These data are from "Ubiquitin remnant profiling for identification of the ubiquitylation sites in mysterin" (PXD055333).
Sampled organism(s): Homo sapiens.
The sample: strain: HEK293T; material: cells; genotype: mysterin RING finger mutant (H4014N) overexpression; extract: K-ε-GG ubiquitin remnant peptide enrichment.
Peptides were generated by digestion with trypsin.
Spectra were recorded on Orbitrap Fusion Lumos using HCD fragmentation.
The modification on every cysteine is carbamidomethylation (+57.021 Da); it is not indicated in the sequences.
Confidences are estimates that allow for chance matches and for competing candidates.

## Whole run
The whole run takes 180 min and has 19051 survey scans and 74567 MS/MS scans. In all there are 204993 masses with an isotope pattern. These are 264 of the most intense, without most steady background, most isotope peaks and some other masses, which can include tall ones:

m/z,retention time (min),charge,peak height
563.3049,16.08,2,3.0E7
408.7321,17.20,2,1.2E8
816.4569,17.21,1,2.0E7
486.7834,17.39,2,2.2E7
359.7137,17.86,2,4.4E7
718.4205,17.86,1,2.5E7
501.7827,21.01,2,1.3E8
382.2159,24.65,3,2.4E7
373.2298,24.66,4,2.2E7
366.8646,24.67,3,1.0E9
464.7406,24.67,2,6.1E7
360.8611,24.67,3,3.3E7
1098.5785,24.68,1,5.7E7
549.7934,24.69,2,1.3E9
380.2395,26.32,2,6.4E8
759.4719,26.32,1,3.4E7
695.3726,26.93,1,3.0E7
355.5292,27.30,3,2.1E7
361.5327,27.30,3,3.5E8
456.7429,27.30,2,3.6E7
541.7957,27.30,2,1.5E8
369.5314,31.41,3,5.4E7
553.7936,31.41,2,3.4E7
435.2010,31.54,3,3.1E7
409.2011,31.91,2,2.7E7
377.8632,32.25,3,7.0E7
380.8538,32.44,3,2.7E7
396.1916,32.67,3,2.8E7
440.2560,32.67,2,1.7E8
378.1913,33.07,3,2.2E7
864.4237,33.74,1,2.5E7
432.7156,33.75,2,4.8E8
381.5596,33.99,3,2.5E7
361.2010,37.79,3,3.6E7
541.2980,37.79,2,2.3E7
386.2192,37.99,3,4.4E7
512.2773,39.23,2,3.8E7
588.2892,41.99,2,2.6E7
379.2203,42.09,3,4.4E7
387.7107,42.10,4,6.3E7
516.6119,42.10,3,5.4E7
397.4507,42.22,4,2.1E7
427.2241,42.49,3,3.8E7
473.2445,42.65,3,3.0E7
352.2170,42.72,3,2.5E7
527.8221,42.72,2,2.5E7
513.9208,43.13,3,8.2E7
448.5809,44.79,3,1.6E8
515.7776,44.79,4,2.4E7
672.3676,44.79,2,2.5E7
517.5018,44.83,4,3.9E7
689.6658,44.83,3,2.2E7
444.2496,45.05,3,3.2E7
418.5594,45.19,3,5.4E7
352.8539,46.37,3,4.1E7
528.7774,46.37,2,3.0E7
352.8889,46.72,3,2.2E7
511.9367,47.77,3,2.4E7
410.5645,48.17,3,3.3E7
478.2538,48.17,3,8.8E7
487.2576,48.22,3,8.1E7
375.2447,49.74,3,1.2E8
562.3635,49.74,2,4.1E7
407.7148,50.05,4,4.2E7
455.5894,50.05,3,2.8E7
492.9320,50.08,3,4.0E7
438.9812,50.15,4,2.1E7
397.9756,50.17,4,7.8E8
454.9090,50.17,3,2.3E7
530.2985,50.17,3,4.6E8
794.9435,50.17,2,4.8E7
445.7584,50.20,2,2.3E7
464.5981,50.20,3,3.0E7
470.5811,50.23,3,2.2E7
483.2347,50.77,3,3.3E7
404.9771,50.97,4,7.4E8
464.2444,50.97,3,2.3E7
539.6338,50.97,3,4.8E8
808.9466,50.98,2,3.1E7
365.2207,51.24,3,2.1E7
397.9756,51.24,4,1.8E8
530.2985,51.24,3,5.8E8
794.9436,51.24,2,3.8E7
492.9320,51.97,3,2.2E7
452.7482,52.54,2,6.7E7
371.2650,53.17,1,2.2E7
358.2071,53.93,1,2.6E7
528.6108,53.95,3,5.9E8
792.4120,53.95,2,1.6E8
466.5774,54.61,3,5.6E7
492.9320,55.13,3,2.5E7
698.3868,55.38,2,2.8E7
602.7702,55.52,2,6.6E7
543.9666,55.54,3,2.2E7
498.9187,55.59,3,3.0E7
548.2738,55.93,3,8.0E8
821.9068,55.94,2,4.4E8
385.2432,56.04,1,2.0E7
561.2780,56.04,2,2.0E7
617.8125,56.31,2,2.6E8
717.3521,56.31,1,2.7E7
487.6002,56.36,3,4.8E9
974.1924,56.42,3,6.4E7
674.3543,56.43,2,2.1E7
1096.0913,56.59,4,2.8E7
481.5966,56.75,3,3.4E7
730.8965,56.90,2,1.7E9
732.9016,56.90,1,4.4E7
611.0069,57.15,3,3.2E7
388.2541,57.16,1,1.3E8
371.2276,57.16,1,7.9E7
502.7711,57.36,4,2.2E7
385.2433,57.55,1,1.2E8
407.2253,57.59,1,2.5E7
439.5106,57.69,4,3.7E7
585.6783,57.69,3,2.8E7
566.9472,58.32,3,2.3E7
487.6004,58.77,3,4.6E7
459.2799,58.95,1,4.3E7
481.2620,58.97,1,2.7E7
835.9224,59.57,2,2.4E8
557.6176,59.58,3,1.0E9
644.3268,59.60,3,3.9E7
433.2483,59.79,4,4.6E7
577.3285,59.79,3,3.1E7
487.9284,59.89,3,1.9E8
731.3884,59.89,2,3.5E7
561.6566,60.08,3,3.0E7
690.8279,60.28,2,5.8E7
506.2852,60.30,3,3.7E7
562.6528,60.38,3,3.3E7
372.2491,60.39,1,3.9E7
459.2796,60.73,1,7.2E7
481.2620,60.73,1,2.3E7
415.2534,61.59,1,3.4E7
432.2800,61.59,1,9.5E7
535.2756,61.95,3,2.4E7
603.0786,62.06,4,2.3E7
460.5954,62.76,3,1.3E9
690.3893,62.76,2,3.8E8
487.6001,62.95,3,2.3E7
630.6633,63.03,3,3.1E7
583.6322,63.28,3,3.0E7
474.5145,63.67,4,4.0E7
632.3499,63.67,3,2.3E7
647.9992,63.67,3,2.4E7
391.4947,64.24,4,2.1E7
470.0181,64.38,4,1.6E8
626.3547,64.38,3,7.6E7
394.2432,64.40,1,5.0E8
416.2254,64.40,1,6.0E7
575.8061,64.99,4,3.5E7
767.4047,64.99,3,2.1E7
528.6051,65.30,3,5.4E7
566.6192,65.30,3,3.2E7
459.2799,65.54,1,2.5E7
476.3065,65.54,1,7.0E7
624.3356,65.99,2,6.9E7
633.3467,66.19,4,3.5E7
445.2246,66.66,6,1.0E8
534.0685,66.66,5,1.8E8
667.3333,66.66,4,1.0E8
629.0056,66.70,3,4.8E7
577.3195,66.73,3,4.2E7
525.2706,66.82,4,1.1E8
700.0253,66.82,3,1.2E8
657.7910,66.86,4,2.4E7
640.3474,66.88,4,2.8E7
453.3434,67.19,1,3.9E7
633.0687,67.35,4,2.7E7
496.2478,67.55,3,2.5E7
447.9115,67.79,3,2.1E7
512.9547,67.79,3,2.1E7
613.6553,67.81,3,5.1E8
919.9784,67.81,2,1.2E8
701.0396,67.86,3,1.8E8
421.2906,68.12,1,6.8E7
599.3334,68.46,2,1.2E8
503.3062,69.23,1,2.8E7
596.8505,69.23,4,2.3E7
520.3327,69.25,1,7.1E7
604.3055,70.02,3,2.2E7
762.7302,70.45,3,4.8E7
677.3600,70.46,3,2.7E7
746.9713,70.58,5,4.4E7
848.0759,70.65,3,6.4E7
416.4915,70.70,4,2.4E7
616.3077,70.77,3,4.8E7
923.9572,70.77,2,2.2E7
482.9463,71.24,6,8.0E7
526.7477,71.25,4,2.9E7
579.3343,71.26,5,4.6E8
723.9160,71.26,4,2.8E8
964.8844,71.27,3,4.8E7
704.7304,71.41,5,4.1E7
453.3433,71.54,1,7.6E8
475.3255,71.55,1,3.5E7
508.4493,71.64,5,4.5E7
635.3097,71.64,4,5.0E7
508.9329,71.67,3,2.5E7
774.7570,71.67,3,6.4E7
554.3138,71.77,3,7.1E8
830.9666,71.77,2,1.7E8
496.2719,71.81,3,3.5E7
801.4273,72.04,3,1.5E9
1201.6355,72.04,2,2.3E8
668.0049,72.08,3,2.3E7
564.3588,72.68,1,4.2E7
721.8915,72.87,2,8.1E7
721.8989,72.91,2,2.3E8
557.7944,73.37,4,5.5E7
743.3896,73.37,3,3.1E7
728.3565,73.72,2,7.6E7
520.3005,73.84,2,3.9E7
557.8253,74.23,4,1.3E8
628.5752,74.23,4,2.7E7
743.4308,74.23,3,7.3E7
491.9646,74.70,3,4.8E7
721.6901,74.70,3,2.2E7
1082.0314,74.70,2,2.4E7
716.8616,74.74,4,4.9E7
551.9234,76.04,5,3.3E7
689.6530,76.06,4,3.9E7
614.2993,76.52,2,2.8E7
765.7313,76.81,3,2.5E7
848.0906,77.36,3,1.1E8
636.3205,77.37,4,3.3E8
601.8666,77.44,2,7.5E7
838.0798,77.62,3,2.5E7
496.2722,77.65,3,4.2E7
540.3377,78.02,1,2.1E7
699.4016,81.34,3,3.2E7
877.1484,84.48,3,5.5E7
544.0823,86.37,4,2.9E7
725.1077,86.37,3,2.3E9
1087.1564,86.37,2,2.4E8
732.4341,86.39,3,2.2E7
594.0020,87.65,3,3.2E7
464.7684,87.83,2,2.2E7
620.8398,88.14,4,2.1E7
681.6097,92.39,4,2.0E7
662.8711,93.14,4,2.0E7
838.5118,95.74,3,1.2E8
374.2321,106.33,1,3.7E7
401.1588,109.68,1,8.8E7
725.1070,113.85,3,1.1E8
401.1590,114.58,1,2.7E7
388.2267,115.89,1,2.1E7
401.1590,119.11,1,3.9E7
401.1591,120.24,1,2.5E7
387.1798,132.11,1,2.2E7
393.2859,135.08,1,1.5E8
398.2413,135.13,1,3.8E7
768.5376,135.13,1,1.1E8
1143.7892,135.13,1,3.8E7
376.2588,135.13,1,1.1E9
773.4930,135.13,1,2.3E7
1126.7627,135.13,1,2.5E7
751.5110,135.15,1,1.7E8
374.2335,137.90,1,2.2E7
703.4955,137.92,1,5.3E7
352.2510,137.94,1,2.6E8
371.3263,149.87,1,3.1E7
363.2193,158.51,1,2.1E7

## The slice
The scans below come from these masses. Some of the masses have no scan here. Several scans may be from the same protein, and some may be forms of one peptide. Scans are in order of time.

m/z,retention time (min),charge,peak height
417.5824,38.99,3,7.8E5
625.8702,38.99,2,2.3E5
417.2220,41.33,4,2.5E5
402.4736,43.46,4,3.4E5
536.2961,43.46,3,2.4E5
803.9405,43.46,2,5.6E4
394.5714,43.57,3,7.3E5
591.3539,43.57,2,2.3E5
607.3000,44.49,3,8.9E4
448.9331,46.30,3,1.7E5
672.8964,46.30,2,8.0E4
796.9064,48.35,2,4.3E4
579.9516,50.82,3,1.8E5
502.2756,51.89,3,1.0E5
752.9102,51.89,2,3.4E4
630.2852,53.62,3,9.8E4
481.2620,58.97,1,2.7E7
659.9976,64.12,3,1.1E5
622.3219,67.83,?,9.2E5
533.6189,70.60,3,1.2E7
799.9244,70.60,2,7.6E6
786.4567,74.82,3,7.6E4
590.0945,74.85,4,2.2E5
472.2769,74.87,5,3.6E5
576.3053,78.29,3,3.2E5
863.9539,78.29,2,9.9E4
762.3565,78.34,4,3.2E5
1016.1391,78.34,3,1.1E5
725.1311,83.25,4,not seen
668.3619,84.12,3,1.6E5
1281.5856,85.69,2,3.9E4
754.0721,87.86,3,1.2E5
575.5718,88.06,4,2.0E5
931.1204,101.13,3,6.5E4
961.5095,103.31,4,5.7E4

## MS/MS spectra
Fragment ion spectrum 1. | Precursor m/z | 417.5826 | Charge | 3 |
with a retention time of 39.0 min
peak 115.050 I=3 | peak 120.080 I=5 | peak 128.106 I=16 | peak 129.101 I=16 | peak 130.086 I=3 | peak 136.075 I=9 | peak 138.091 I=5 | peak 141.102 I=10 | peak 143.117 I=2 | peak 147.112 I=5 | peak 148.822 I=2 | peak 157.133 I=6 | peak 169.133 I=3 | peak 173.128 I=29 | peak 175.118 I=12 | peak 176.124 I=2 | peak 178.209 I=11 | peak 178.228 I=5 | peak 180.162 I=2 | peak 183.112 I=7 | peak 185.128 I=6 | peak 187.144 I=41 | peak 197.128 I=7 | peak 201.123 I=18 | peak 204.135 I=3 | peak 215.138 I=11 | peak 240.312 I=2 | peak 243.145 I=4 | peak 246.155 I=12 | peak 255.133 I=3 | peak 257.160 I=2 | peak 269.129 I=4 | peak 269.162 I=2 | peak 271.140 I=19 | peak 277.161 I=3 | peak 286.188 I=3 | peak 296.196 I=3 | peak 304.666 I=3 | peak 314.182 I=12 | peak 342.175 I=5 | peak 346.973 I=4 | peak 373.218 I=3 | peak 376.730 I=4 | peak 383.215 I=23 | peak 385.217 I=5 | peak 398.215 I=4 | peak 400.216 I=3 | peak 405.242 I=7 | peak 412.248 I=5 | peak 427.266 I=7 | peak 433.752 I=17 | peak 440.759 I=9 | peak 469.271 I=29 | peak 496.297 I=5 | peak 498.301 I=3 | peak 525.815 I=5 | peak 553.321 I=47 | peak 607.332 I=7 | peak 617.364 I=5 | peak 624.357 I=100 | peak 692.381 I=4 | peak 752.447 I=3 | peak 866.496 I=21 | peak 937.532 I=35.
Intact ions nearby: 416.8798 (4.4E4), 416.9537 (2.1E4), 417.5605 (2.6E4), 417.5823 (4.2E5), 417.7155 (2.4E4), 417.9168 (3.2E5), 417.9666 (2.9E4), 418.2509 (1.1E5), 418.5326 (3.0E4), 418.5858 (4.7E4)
Possible sequences:
- VTIAK[+114.0429]AGIHAR	secure
From: DNA replication licensing factor MCM3 (MCM3, P25205)
Matched peaks:
624.357: y6
553.321: y5
187.144: internal TI-CO
937.532: y8
173.128: a2
469.271: y8^2
383.215: y3
866.496: y7
201.123: b2
433.752: y7^2
314.182: internal AK[+114.0429]
175.118: y1
246.155: y2
215.138: internal TI
427.266: internal IAK[+114.0429]
607.332: y6-NH3
183.112: b2-H2O
197.128: internal TI-H2O
157.133: internal IA-CO
185.128: internal IA
385.217: internal AK[+114.0429]A
496.297: y4
525.815: y9^2
498.301: internal IAK[+114.0429]A
286.188: internal AK[+114.0429]-CO
296.196: b3-H2O
277.161: y5^2

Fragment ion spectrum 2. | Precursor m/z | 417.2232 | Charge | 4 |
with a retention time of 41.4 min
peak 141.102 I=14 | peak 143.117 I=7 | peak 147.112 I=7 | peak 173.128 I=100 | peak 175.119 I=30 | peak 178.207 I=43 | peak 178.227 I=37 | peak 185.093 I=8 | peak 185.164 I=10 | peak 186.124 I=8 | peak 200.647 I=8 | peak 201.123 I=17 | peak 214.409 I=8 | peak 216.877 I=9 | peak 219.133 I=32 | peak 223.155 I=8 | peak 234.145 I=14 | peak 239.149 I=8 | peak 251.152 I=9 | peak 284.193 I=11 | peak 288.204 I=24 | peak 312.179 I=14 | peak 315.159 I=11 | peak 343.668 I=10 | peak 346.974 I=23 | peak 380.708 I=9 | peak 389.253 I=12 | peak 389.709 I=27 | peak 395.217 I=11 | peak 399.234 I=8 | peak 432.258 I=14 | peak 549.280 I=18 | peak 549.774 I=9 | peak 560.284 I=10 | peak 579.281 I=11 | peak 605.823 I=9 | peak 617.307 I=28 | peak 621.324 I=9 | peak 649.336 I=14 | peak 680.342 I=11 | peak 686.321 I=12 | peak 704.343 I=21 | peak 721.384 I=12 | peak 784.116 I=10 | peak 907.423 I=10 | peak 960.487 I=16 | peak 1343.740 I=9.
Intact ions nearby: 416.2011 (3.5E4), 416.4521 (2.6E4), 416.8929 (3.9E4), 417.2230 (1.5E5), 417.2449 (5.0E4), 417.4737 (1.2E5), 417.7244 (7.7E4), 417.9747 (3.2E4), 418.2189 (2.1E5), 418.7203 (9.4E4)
Possible sequences:
- SLAPSIHGHDYVK[+114.0429]K	probable
From: DNA replication licensing factor MCM3 (MCM3, P25205)
Matched peaks:
173.128: a2
549.280: y8^2
201.123: b2
960.487: y7
649.336: y10^2
389.253: y2
605.823: y9^2
147.112: y1

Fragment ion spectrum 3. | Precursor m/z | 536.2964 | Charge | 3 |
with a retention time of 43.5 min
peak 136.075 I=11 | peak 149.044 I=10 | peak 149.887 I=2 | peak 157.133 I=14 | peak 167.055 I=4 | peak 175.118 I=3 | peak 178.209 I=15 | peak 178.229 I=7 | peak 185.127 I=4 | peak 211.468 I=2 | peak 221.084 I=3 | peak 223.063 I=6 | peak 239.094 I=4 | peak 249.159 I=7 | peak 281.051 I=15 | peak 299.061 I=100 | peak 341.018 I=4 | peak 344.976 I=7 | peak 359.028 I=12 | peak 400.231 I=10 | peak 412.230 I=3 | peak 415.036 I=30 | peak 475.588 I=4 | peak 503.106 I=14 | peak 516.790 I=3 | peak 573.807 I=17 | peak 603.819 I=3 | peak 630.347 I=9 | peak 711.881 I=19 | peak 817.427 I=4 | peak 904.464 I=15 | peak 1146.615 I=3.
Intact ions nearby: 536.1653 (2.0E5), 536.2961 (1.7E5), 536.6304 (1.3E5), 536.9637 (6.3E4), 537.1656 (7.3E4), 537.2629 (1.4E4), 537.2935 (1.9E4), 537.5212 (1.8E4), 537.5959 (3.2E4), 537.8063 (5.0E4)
Possible sequences:
- ALYIK[+114.0429]STMGKPQR	secure
From: Large ribosomal subunit protein uL1 (RPL10A, P62906)
Matched peaks:
711.881: y11^2
573.807: y9^2
904.464: y8
157.133: a2
136.075: immonium Y
400.231: y3
630.347: y10^2
185.127: b2
817.427: y7
175.118: y1
1146.615: y9

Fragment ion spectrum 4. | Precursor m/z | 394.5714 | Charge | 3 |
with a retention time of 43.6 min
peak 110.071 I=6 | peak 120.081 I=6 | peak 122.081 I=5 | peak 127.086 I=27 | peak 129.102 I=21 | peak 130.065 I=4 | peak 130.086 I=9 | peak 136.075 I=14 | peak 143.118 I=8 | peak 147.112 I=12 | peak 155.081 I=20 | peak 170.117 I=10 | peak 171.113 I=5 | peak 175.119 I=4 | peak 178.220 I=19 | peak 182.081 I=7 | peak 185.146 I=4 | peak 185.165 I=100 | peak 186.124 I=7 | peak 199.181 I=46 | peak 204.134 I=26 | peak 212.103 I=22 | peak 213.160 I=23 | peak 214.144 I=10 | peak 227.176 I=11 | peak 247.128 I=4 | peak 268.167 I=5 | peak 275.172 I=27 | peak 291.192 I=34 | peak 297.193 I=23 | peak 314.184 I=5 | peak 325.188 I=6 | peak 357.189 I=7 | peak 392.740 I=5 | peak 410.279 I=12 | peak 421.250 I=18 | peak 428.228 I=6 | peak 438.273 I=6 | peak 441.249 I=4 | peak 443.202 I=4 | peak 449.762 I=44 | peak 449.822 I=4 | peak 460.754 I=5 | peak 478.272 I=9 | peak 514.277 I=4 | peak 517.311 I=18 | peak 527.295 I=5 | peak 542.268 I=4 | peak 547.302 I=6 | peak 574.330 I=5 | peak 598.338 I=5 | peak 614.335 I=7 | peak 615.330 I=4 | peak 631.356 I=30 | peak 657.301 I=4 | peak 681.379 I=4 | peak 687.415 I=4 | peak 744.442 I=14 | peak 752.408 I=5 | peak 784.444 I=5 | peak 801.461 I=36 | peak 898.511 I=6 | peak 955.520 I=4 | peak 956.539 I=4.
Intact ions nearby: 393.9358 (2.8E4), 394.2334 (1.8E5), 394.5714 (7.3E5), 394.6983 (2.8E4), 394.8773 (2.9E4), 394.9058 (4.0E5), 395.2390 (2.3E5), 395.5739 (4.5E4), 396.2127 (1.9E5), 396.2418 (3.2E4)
Possible sequences:
- ILGPGLNK[+114.0429]AGK	secure
From: Large ribosomal subunit protein uL1 (RPL10A, P62906)
Matched peaks:
199.181: a2
449.762: y8^2
801.461: y7
631.356: y5
275.172: y3
204.134: y2
212.103: internal GPG
129.102: y1-H2O
517.311: y4
744.442: y6
147.112: y1
410.279: a5
227.176: b2
130.086: y1-NH3
478.272: y9^2
614.335: y5-NH3
186.124: y2-H2O
898.511: y8
428.228: internal NK[+114.0429]A
438.273: b5
325.188: internal LGPG
268.167: internal LGP
784.444: y7-NH3
527.295: internal GLNK[+114.0429]
441.249: y8-NH3^2

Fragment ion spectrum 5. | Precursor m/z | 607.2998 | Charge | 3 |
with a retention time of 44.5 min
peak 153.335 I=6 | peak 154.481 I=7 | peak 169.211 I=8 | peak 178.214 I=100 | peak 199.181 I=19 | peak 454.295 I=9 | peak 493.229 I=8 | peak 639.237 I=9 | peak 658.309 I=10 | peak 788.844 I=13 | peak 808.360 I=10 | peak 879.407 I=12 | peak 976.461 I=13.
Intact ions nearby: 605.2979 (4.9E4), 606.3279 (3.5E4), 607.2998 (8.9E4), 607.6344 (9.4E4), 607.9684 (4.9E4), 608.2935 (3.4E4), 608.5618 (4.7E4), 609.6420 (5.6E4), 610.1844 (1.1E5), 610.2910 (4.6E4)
Possible sequences:
- LLQSK[+114.0429]CPAESVDSSGK	probable
From: Ankycorbin (RAI14, Q9P0K7)
Matched peaks:
199.181: a2
788.844: y14-NH3^2
976.461: y10
879.407: y9
808.360: y8
493.229: y5

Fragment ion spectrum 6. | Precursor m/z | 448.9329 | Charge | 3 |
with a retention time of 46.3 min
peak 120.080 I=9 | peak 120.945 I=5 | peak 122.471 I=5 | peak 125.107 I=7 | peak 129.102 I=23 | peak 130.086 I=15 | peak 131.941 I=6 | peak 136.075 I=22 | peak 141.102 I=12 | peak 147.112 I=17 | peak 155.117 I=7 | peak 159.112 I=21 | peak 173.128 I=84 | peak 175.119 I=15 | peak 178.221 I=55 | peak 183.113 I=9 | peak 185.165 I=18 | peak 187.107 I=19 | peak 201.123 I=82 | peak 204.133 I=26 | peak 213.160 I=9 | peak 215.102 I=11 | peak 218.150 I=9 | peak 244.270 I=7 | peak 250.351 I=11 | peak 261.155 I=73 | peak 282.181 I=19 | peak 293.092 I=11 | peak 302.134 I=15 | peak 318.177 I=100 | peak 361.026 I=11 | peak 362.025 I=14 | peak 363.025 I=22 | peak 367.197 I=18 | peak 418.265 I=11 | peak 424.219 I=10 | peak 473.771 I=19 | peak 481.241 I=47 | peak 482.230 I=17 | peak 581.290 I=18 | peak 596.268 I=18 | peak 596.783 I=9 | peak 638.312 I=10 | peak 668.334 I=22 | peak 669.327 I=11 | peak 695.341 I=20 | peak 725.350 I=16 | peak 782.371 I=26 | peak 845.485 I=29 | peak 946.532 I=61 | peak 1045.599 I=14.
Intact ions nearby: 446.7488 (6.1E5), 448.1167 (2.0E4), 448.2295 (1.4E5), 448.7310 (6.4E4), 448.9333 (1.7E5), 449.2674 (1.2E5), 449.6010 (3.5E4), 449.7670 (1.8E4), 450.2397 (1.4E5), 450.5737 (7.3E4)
Possible sequences:
- VSLVTGQK[+114.0429]SLAK	secure
From: ATP-dependent RNA helicase DDX51 (DDX51, Q8N8A6)
Matched peaks:
201.123: y2-NH3
946.532: y8
845.485: y7
129.102: y1-H2O
159.112: a2
187.107: b2
473.771: y8^2
282.181: b3-H2O
147.112: y1
130.086: y1-NH3
1045.599: y9
418.265: y4
218.150: y2

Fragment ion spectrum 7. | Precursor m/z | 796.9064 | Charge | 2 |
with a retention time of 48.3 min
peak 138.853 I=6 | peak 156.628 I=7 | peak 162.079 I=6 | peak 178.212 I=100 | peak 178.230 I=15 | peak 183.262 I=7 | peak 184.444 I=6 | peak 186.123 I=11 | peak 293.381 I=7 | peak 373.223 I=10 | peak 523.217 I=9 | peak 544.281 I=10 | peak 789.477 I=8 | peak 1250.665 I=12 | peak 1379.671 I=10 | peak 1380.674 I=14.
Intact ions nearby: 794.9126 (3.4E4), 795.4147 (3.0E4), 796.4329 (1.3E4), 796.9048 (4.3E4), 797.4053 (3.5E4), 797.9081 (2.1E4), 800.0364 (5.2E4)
Possible sequences:
- NVESYTK[+114.0429]LGNPTR	probable
From: Dolichyl-diphosphooligosaccharide--protein glycosyltransferase subunit 1 (RPN1, P04843)
Matched peaks:
1380.674: y11 13C
1250.665: y10
186.123: a2
1379.671: y11
373.223: y3
544.281: y5

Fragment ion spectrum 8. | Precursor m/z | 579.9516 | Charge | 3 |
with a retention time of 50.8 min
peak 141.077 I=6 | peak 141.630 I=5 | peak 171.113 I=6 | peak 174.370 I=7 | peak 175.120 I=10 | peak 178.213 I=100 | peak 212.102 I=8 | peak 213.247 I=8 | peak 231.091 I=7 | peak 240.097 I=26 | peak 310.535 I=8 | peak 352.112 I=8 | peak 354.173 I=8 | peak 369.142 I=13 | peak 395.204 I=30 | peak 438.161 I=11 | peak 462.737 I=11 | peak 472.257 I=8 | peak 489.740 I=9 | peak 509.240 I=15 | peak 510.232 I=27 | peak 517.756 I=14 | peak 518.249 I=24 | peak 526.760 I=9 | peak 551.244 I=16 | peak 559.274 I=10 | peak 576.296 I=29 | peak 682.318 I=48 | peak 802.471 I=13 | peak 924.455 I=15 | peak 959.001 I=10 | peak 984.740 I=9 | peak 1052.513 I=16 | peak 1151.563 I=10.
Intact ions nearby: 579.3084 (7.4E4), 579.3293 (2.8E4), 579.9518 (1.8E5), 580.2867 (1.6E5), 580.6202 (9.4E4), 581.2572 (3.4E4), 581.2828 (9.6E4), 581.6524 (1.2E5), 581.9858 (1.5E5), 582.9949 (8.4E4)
Possible sequences:
- EQESLVQK[+114.0429]TADGYR	secure
From: ATP-dependent RNA helicase DDX51 (DDX51, Q8N8A6)
Matched peaks:
682.318: y6
395.204: y3
576.296: y9^2
510.232: y4
240.097: b2-H2O
518.249: y8-NH3^2
1052.513: y8
924.455: y7
517.756: y8-H2O^2
369.142: b3-H2O
462.737: y7^2
175.120: y1
526.760: y8^2

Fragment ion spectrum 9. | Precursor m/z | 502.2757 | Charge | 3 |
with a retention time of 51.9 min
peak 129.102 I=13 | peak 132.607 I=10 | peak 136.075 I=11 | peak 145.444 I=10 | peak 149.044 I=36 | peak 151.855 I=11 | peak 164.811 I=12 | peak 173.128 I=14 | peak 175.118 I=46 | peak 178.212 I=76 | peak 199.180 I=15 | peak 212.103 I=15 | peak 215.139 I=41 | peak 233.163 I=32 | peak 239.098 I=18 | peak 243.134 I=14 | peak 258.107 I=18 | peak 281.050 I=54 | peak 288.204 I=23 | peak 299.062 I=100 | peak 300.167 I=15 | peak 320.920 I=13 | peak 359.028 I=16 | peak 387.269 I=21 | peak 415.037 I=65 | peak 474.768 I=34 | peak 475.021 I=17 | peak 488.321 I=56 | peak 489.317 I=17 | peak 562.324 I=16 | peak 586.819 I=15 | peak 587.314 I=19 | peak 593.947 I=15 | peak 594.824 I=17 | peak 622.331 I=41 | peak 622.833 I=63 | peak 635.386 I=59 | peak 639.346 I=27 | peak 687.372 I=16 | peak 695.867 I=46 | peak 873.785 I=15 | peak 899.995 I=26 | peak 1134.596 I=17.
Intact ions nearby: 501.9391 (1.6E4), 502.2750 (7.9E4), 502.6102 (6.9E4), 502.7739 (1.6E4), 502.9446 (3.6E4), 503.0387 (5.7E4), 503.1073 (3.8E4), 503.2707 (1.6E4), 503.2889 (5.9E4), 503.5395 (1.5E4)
Possible sequences:
- IEQEQK[+114.0429]FTVIR	secure
From: Plasma membrane calcium-transporting ATPase 1 (ATP2B1, P20020) (or a close relative)
Matched peaks:
622.833: y9-H2O^2
635.386: y5
488.321: y4
175.118: y1
215.139: a2
288.204: y2
387.269: y3
687.372: y10-H2O^2
243.134: b2

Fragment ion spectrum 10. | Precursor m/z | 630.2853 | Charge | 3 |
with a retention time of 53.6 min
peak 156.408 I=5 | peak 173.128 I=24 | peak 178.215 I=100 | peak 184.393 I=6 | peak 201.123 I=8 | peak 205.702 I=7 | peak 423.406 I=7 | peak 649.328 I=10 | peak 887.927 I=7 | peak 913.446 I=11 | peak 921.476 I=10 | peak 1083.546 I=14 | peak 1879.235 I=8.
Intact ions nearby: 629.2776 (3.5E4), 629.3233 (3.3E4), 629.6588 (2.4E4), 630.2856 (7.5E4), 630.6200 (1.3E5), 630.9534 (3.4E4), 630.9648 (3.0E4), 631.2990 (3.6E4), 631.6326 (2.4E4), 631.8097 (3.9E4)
Possible sequences:
- SLDDSQCGITYK[+114.0429]MEK	probable
From: TBC1 domain family member 13 (TBC1D13, Q9NVG8)
Matched peaks:
173.128: a2
1083.546: y8
913.446: y6
649.328: y4
201.123: b2

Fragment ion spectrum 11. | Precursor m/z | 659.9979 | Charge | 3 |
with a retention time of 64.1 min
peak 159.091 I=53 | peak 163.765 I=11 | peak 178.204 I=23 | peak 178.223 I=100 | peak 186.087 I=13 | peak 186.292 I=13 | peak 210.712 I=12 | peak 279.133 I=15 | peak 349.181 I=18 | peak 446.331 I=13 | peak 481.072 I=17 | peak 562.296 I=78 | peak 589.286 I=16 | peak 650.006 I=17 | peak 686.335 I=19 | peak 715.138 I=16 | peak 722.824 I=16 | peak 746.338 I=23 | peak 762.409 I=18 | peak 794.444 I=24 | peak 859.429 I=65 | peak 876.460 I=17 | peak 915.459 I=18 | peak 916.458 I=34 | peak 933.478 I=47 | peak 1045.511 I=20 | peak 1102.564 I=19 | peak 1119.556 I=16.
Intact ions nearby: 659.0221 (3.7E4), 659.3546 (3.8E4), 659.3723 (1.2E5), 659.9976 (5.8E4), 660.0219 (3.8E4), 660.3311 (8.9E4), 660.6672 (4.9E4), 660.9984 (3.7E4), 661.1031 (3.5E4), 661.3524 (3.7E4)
Possible sequences:
- K[+114.0429]PQYDIWGNTVNVSSR	probable
From: Adenylate cyclase type 6 (ADCY6, O43306)
Matched peaks:
562.296: y5
859.429: b6
159.091: immonium W
933.478: y9
916.458: y9-NH3
746.338: b5
1045.511: b7
762.409: y7
349.181: y3
915.459: y9-H2O
876.460: y8
1119.556: y10

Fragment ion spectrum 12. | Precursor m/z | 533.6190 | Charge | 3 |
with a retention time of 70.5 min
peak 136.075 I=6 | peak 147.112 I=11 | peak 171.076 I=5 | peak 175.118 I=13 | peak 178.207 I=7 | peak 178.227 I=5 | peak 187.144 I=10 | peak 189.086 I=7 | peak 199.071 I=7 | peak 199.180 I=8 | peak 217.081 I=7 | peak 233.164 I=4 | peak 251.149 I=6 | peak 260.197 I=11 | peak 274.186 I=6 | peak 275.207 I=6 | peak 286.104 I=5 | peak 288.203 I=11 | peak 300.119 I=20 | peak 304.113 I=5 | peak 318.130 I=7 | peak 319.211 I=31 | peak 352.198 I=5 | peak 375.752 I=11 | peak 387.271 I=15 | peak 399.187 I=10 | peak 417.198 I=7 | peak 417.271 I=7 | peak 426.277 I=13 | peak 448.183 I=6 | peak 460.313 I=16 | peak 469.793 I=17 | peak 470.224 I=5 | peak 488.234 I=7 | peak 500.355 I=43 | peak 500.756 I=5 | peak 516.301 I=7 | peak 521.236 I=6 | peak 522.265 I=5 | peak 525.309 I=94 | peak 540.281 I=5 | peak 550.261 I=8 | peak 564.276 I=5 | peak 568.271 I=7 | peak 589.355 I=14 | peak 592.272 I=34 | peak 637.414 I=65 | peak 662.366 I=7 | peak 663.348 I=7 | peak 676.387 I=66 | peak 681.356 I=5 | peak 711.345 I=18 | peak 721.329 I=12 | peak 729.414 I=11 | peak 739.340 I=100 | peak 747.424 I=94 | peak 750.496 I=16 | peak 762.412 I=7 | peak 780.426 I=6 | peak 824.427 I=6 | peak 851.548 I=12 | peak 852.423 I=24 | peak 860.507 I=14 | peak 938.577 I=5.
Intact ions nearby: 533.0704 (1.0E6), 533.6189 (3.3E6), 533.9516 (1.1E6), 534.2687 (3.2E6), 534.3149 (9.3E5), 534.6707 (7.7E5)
Possible sequences:
- K[+114.0429]YDAFLASESLIK	secure
From: Large ribosomal subunit protein uL1 (RPL10A, P62906)
Matched peaks:
739.340: b5
747.424: y7
676.387: y6
592.272: b4
852.423: b6
711.345: a5
460.313: y4
589.355: y5
860.507: y8
721.329: b5-H2O
260.197: y2
729.414: y7-H2O
147.112: y1
187.144: y3^2
417.198: internal SESL
217.081: internal SE
199.071: internal SE-H2O
189.086: internal SE-CO
521.236: b3
824.427: a6
136.075: immonium Y
304.113: internal SES
564.276: a4
286.104: internal SES-H2O

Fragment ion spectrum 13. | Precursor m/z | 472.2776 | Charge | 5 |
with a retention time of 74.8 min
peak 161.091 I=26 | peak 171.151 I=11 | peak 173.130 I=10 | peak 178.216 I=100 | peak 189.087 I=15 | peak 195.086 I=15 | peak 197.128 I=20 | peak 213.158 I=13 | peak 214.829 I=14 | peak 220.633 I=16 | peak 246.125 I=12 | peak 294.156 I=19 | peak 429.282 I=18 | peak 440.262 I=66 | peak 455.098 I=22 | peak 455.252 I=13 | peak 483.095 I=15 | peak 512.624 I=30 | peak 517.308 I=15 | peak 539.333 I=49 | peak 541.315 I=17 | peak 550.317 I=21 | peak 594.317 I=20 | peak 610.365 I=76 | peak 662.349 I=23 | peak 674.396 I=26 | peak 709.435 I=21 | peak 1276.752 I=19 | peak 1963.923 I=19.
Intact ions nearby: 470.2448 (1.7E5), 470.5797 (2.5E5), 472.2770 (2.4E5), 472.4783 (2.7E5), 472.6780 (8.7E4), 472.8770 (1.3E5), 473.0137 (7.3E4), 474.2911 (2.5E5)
Possible sequences:
- STIKFQMKKVLCLAVAVGHVK	probable
From: Large ribosomal subunit protein uL1 (RPL10A, P62906)
Matched peaks:
610.365: y6
440.262: y4
539.333: y5
161.091: a2
709.435: y7
550.317: b14^3
294.156: internal VGH
220.633: y4^2
189.087: b2

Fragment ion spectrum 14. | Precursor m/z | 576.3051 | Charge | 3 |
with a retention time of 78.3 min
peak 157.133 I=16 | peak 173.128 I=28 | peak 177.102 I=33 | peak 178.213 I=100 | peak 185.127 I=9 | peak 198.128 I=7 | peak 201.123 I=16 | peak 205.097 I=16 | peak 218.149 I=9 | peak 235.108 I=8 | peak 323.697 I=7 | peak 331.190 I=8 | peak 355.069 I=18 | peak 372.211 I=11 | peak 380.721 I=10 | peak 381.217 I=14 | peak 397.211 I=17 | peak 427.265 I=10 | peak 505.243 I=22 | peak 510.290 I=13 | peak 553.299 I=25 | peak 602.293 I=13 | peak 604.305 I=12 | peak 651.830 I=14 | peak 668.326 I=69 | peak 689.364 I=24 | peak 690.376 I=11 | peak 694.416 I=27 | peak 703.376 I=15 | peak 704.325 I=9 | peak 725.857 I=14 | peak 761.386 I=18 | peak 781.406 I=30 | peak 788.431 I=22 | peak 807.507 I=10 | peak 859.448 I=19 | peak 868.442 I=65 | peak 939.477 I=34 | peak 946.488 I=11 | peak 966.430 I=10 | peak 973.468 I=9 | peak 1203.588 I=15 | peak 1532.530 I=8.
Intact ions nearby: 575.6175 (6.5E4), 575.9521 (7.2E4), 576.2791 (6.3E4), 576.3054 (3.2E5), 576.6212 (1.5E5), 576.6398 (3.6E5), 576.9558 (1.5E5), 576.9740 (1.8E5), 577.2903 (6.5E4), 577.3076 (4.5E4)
Possible sequences:
- ALK[+114.0429]DFVASIDATYAK	secure
From: DNA replication licensing factor MCM3 (MCM3, P25205)
Matched peaks:
668.326: y6
868.442: y8
939.477: y9
781.406: y7
553.299: y5
689.364: b5
788.431: b6
505.243: internal K[+114.0429]DF
157.133: a2
201.123: y2-NH3
381.217: y3
604.305: internal K[+114.0429]DFV
946.488: b8
427.265: b3
185.127: b2
218.149: y2
235.108: internal YA

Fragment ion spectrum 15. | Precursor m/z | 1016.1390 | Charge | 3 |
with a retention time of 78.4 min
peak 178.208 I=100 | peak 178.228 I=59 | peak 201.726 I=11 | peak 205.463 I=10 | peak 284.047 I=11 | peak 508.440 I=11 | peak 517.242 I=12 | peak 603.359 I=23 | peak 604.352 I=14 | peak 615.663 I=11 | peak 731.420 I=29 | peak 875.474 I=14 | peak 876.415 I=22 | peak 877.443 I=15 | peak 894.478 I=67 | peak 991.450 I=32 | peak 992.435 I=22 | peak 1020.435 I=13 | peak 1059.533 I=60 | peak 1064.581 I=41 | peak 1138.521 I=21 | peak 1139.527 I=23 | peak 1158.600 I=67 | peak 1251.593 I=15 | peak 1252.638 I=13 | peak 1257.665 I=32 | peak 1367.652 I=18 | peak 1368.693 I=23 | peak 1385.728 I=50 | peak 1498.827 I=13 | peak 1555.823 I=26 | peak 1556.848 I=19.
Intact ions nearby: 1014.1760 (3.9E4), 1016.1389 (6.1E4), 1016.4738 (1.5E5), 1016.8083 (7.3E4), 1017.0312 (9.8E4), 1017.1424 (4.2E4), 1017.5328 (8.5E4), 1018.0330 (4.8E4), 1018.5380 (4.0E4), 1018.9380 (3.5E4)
Possible sequences:
- EAQRDYLDFLDDEEDQGIYQSK[+114.0429]VR	probable
From: DNA replication licensing factor MCM3 (MCM3, P25205)
Matched peaks:
894.478: y6
1064.581: y8
991.450: b8
731.420: y5
603.359: y4
1139.527: b9 13C
876.415: b7
1138.521: b9
877.443: y6-NH3
1251.593: b10
1020.435: b17^2

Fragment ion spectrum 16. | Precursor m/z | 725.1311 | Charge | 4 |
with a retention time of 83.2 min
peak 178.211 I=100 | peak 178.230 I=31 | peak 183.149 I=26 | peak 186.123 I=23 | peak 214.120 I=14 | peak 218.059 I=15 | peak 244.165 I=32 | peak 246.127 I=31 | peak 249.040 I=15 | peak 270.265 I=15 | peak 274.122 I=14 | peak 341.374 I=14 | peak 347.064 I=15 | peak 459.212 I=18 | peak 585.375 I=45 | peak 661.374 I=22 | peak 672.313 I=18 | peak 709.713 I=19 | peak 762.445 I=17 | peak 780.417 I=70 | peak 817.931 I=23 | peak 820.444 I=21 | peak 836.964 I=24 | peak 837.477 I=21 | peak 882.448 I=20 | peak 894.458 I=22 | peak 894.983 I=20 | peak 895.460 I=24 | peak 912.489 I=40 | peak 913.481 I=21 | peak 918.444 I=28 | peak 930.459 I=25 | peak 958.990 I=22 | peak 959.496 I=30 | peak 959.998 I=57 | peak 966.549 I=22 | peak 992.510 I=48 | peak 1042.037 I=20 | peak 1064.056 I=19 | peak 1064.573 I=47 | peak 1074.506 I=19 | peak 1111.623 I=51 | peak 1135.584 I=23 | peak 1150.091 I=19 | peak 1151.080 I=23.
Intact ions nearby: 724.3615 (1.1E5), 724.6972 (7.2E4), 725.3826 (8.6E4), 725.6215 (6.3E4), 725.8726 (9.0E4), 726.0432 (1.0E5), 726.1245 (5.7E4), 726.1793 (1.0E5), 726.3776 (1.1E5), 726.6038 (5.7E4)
Possible sequences:
- NVTEDLVPIEDIPDVHPDLQK[+114.0429]QLR	probable
From: ATP-dependent RNA helicase DDX51 (DDX51, Q8N8A6)
Matched peaks:
780.417: y12^2
959.998: y15^2 13C2
1111.623: y8
959.496: y15^2 13C
895.460: y22^3
836.964: y13^2
186.123: a2
894.458: y14^2
958.990: y15^2
709.713: y17^3
1064.056: y17^2
672.313: b6
214.120: b2

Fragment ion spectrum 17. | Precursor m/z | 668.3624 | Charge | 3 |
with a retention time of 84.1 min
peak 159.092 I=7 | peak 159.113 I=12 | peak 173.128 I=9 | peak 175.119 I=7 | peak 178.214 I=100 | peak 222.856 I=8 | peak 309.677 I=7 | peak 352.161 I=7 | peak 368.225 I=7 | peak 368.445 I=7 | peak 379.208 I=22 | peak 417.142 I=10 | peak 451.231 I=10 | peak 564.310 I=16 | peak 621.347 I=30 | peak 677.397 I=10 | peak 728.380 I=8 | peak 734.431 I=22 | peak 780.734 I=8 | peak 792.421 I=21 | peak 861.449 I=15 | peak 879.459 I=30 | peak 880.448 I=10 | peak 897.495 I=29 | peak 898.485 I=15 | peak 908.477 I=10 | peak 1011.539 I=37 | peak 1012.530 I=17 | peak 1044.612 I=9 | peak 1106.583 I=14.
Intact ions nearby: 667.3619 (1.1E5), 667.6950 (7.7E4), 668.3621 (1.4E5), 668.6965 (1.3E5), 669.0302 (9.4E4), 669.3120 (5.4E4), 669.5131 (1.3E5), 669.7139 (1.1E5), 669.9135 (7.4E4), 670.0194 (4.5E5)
Possible sequences:
- HDVVILDSLNYIK[+114.0429]GFR	secure
From: Protein KTI12 homolog (KTI12, Q96EK9)
Matched peaks:
1011.539: y7
621.347: y4
879.459: b8
897.495: y6
734.431: y5
379.208: y3
792.421: b7
564.310: b5
861.449: b8-H2O
1106.583: b10
677.397: b6
451.231: b4
175.119: y1
352.161: b3

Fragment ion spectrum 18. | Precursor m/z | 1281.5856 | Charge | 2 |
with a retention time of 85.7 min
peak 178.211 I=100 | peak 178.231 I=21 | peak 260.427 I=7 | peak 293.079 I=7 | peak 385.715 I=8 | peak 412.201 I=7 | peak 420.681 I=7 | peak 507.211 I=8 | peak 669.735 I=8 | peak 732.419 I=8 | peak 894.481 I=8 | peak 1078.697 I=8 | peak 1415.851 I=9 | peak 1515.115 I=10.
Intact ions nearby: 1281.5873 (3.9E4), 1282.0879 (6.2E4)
Possible sequences:
- DYLDFLDDEEDQGIYQSK[+114.0429]VR	uncertain
From: DNA replication licensing factor MCM3 (MCM3, P25205), if the peptide is right
Matched peaks:
507.211: b4
894.481: y6

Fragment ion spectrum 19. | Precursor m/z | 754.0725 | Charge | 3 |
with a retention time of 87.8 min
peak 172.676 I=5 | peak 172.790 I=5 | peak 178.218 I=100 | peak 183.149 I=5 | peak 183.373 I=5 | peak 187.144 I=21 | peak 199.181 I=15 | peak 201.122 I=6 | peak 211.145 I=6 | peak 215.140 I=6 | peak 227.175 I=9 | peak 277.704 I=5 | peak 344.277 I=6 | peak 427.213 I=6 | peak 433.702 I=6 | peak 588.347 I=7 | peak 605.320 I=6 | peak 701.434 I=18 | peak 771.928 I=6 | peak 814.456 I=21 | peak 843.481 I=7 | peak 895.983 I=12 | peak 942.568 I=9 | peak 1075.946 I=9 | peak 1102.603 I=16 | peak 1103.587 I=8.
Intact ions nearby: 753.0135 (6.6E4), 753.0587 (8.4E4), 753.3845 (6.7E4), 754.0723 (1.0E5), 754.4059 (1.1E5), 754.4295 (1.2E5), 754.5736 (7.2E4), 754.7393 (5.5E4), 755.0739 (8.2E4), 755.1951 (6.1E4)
Possible sequences:
- LLQDYPITDVCQILQK[+114.0429]AK	probable
From: TBC1 domain family member 13 (TBC1D13, Q9NVG8)
Matched peaks:
814.456: y13^2
701.434: y5
1102.603: y8
199.181: a2
895.983: y14^2
942.568: y7
227.175: b2
588.347: y4
201.122: y2-NH3

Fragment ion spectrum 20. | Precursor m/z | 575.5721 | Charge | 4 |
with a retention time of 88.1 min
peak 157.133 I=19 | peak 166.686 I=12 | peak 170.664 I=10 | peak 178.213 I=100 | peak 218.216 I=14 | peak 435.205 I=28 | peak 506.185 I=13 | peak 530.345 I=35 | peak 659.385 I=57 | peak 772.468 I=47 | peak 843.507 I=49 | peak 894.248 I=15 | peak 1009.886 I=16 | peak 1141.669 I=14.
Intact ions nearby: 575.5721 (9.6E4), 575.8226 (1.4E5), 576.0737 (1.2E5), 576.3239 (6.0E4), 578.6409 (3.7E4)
Possible sequences:
- IADFQDVLKEPSIALEK[+114.0429]LR	uncertain
From: TBC1 domain family member 13 (TBC1D13, Q9NVG8), if the peptide is right
Matched peaks:
659.385: y4
843.507: y6
772.468: y5
530.345: y3
157.133: a2
506.185: internal DFQD

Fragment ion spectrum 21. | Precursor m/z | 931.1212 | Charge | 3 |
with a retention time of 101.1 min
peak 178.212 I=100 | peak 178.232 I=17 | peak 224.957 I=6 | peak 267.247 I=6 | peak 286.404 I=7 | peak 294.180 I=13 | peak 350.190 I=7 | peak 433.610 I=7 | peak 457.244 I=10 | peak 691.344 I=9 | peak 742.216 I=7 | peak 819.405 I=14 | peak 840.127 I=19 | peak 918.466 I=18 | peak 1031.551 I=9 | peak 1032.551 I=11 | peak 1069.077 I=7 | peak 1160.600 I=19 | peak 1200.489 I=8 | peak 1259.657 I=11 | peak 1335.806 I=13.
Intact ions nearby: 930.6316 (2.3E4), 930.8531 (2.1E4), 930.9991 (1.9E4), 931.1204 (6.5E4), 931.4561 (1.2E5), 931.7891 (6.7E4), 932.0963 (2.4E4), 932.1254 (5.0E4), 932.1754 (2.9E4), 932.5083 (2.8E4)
Possible sequences:
- MSK[+114.0429]TVDLQDAEEAVELVQYAYFK	probable
From: DNA replication licensing factor MCM3 (MCM3, P25205)
Matched peaks:
1160.600: y9
918.466: y7
819.405: y6
294.180: y2
1032.551: y8 13C
1259.657: y10
457.244: y3
1031.551: y8
691.344: y5

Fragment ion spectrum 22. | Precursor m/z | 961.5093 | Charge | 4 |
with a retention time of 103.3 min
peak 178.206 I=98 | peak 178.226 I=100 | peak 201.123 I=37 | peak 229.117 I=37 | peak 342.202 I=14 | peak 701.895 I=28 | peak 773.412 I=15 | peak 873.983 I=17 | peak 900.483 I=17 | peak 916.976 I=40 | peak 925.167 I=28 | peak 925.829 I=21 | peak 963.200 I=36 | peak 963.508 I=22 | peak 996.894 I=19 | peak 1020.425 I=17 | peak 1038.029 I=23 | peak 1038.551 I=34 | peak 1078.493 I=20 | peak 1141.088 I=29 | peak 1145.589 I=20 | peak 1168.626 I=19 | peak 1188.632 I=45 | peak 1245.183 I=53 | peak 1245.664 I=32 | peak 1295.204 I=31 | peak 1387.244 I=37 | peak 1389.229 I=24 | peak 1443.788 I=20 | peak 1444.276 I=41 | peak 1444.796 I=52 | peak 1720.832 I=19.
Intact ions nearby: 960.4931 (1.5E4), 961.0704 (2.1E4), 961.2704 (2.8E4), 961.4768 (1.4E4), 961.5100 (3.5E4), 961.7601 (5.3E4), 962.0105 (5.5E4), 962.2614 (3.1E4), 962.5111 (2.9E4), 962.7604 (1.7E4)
Possible sequences:
- EVLTGNDEVIGQVLSTLK[+114.0429]SEDVPYTAALTAVRPSR	probable
From: V-type proton ATPase subunit S1 (ATP6AP1, Q15904)
Matched peaks:
1245.183: y22^2
1188.632: y21^2
916.976: y17^2
201.123: a2
1387.244: y25^2
229.117: b2
701.895: y13^2
925.167: y25^3
1443.788: y26^2
342.202: b3

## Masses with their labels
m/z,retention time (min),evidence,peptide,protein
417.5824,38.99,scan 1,VTIAK[+114.0429]AGIHAR,MCM3
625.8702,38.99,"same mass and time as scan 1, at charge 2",VTIAK[+114.0429]AGIHAR,MCM3
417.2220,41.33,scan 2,SLAPSIHGHDYVK[+114.0429]K,MCM3
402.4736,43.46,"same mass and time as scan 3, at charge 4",ALYIK[+114.0429]STMGKPQR,RPL10A
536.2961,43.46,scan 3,ALYIK[+114.0429]STMGKPQR,RPL10A
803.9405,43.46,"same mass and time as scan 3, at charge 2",ALYIK[+114.0429]STMGKPQR,RPL10A
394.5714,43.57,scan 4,ILGPGLNK[+114.0429]AGK,RPL10A
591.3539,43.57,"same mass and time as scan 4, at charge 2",ILGPGLNK[+114.0429]AGK,RPL10A
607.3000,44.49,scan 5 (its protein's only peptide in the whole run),LLQSK[+114.0429]CPAESVDSSGK,RAI14 (rests on one peptide)
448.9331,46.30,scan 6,VSLVTGQK[+114.0429]SLAK,DDX51
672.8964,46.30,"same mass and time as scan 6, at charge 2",VSLVTGQK[+114.0429]SLAK,DDX51
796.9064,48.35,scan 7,NVESYTK[+114.0429]LGNPTR,RPN1
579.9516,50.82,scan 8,EQESLVQK[+114.0429]TADGYR,DDX51
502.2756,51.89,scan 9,IEQEQK[+114.0429]FTVIR,ATP2B1 (or a close relative)
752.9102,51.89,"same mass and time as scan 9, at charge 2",IEQEQK[+114.0429]FTVIR,ATP2B1 (or a close relative)
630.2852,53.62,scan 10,SLDDSQCGITYK[+114.0429]MEK,TBC1D13
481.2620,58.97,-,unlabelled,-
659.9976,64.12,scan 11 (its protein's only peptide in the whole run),K[+114.0429]PQYDIWGNTVNVSSR,ADCY6 (rests on one peptide)
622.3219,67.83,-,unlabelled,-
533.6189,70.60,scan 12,K[+114.0429]YDAFLASESLIK,RPL10A
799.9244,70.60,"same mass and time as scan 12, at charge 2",K[+114.0429]YDAFLASESLIK,RPL10A
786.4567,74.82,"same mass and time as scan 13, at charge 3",STIKFQMKKVLCLAVAVGHVK,RPL10A
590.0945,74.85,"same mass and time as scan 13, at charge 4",STIKFQMKKVLCLAVAVGHVK,RPL10A
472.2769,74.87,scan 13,STIKFQMKKVLCLAVAVGHVK,RPL10A
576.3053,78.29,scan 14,ALK[+114.0429]DFVASIDATYAK,MCM3
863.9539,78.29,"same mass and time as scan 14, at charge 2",ALK[+114.0429]DFVASIDATYAK,MCM3
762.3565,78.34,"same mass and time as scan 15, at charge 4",EAQRDYLDFLDDEEDQGIYQSK[+114.0429]VR,MCM3
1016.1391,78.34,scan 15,EAQRDYLDFLDDEEDQGIYQSK[+114.0429]VR,MCM3
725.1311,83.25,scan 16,NVTEDLVPIEDIPDVHPDLQK[+114.0429]QLR,DDX51
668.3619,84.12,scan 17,HDVVILDSLNYIK[+114.0429]GFR,KTI12
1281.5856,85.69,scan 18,DYLDFLDDEEDQGIYQSK[+114.0429]VR (uncertain),"MCM3, if the peptide is right"
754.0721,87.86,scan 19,LLQDYPITDVCQILQK[+114.0429]AK,TBC1D13
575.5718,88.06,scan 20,IADFQDVLKEPSIALEK[+114.0429]LR (uncertain),"TBC1D13, if the peptide is right"
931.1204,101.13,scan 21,MSK[+114.0429]TVDLQDAEEAVELVQYAYFK,MCM3
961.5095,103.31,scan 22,EVLTGNDEVIGQVLSTLK[+114.0429]SEDVPYTAALTAVRPSR,ATP6AP1

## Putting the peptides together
- Scans 1, 2, 14, 15 and 21: 5 peptides of DNA replication licensing factor MCM3 (MCM3, P25205). These scans cover residues 14-37, 79-93, 302-315, 431-441 and 633-655 of its 808 residues. Scan 18 may belong here too.
- Scans 3, 4, 12 and 13: 4 peptides of Large ribosomal subunit protein uL1 (RPL10A, P62906). These scans cover residues 106-118, 123-133, 153-173 and 203-215 of its 217 residues.
- Scans 6, 8 and 16: 3 peptides of ATP-dependent RNA helicase DDX51 (DDX51, Q8N8A6). These scans cover residues 191-214 and 312-337 of its 666 residues.
- Scans 10 and 19: 2 peptides of TBC1 domain family member 13 (TBC1D13, Q9NVG8). These scans cover residues 276-290 and 377-394 of its 400 residues. Scan 20 may belong here too.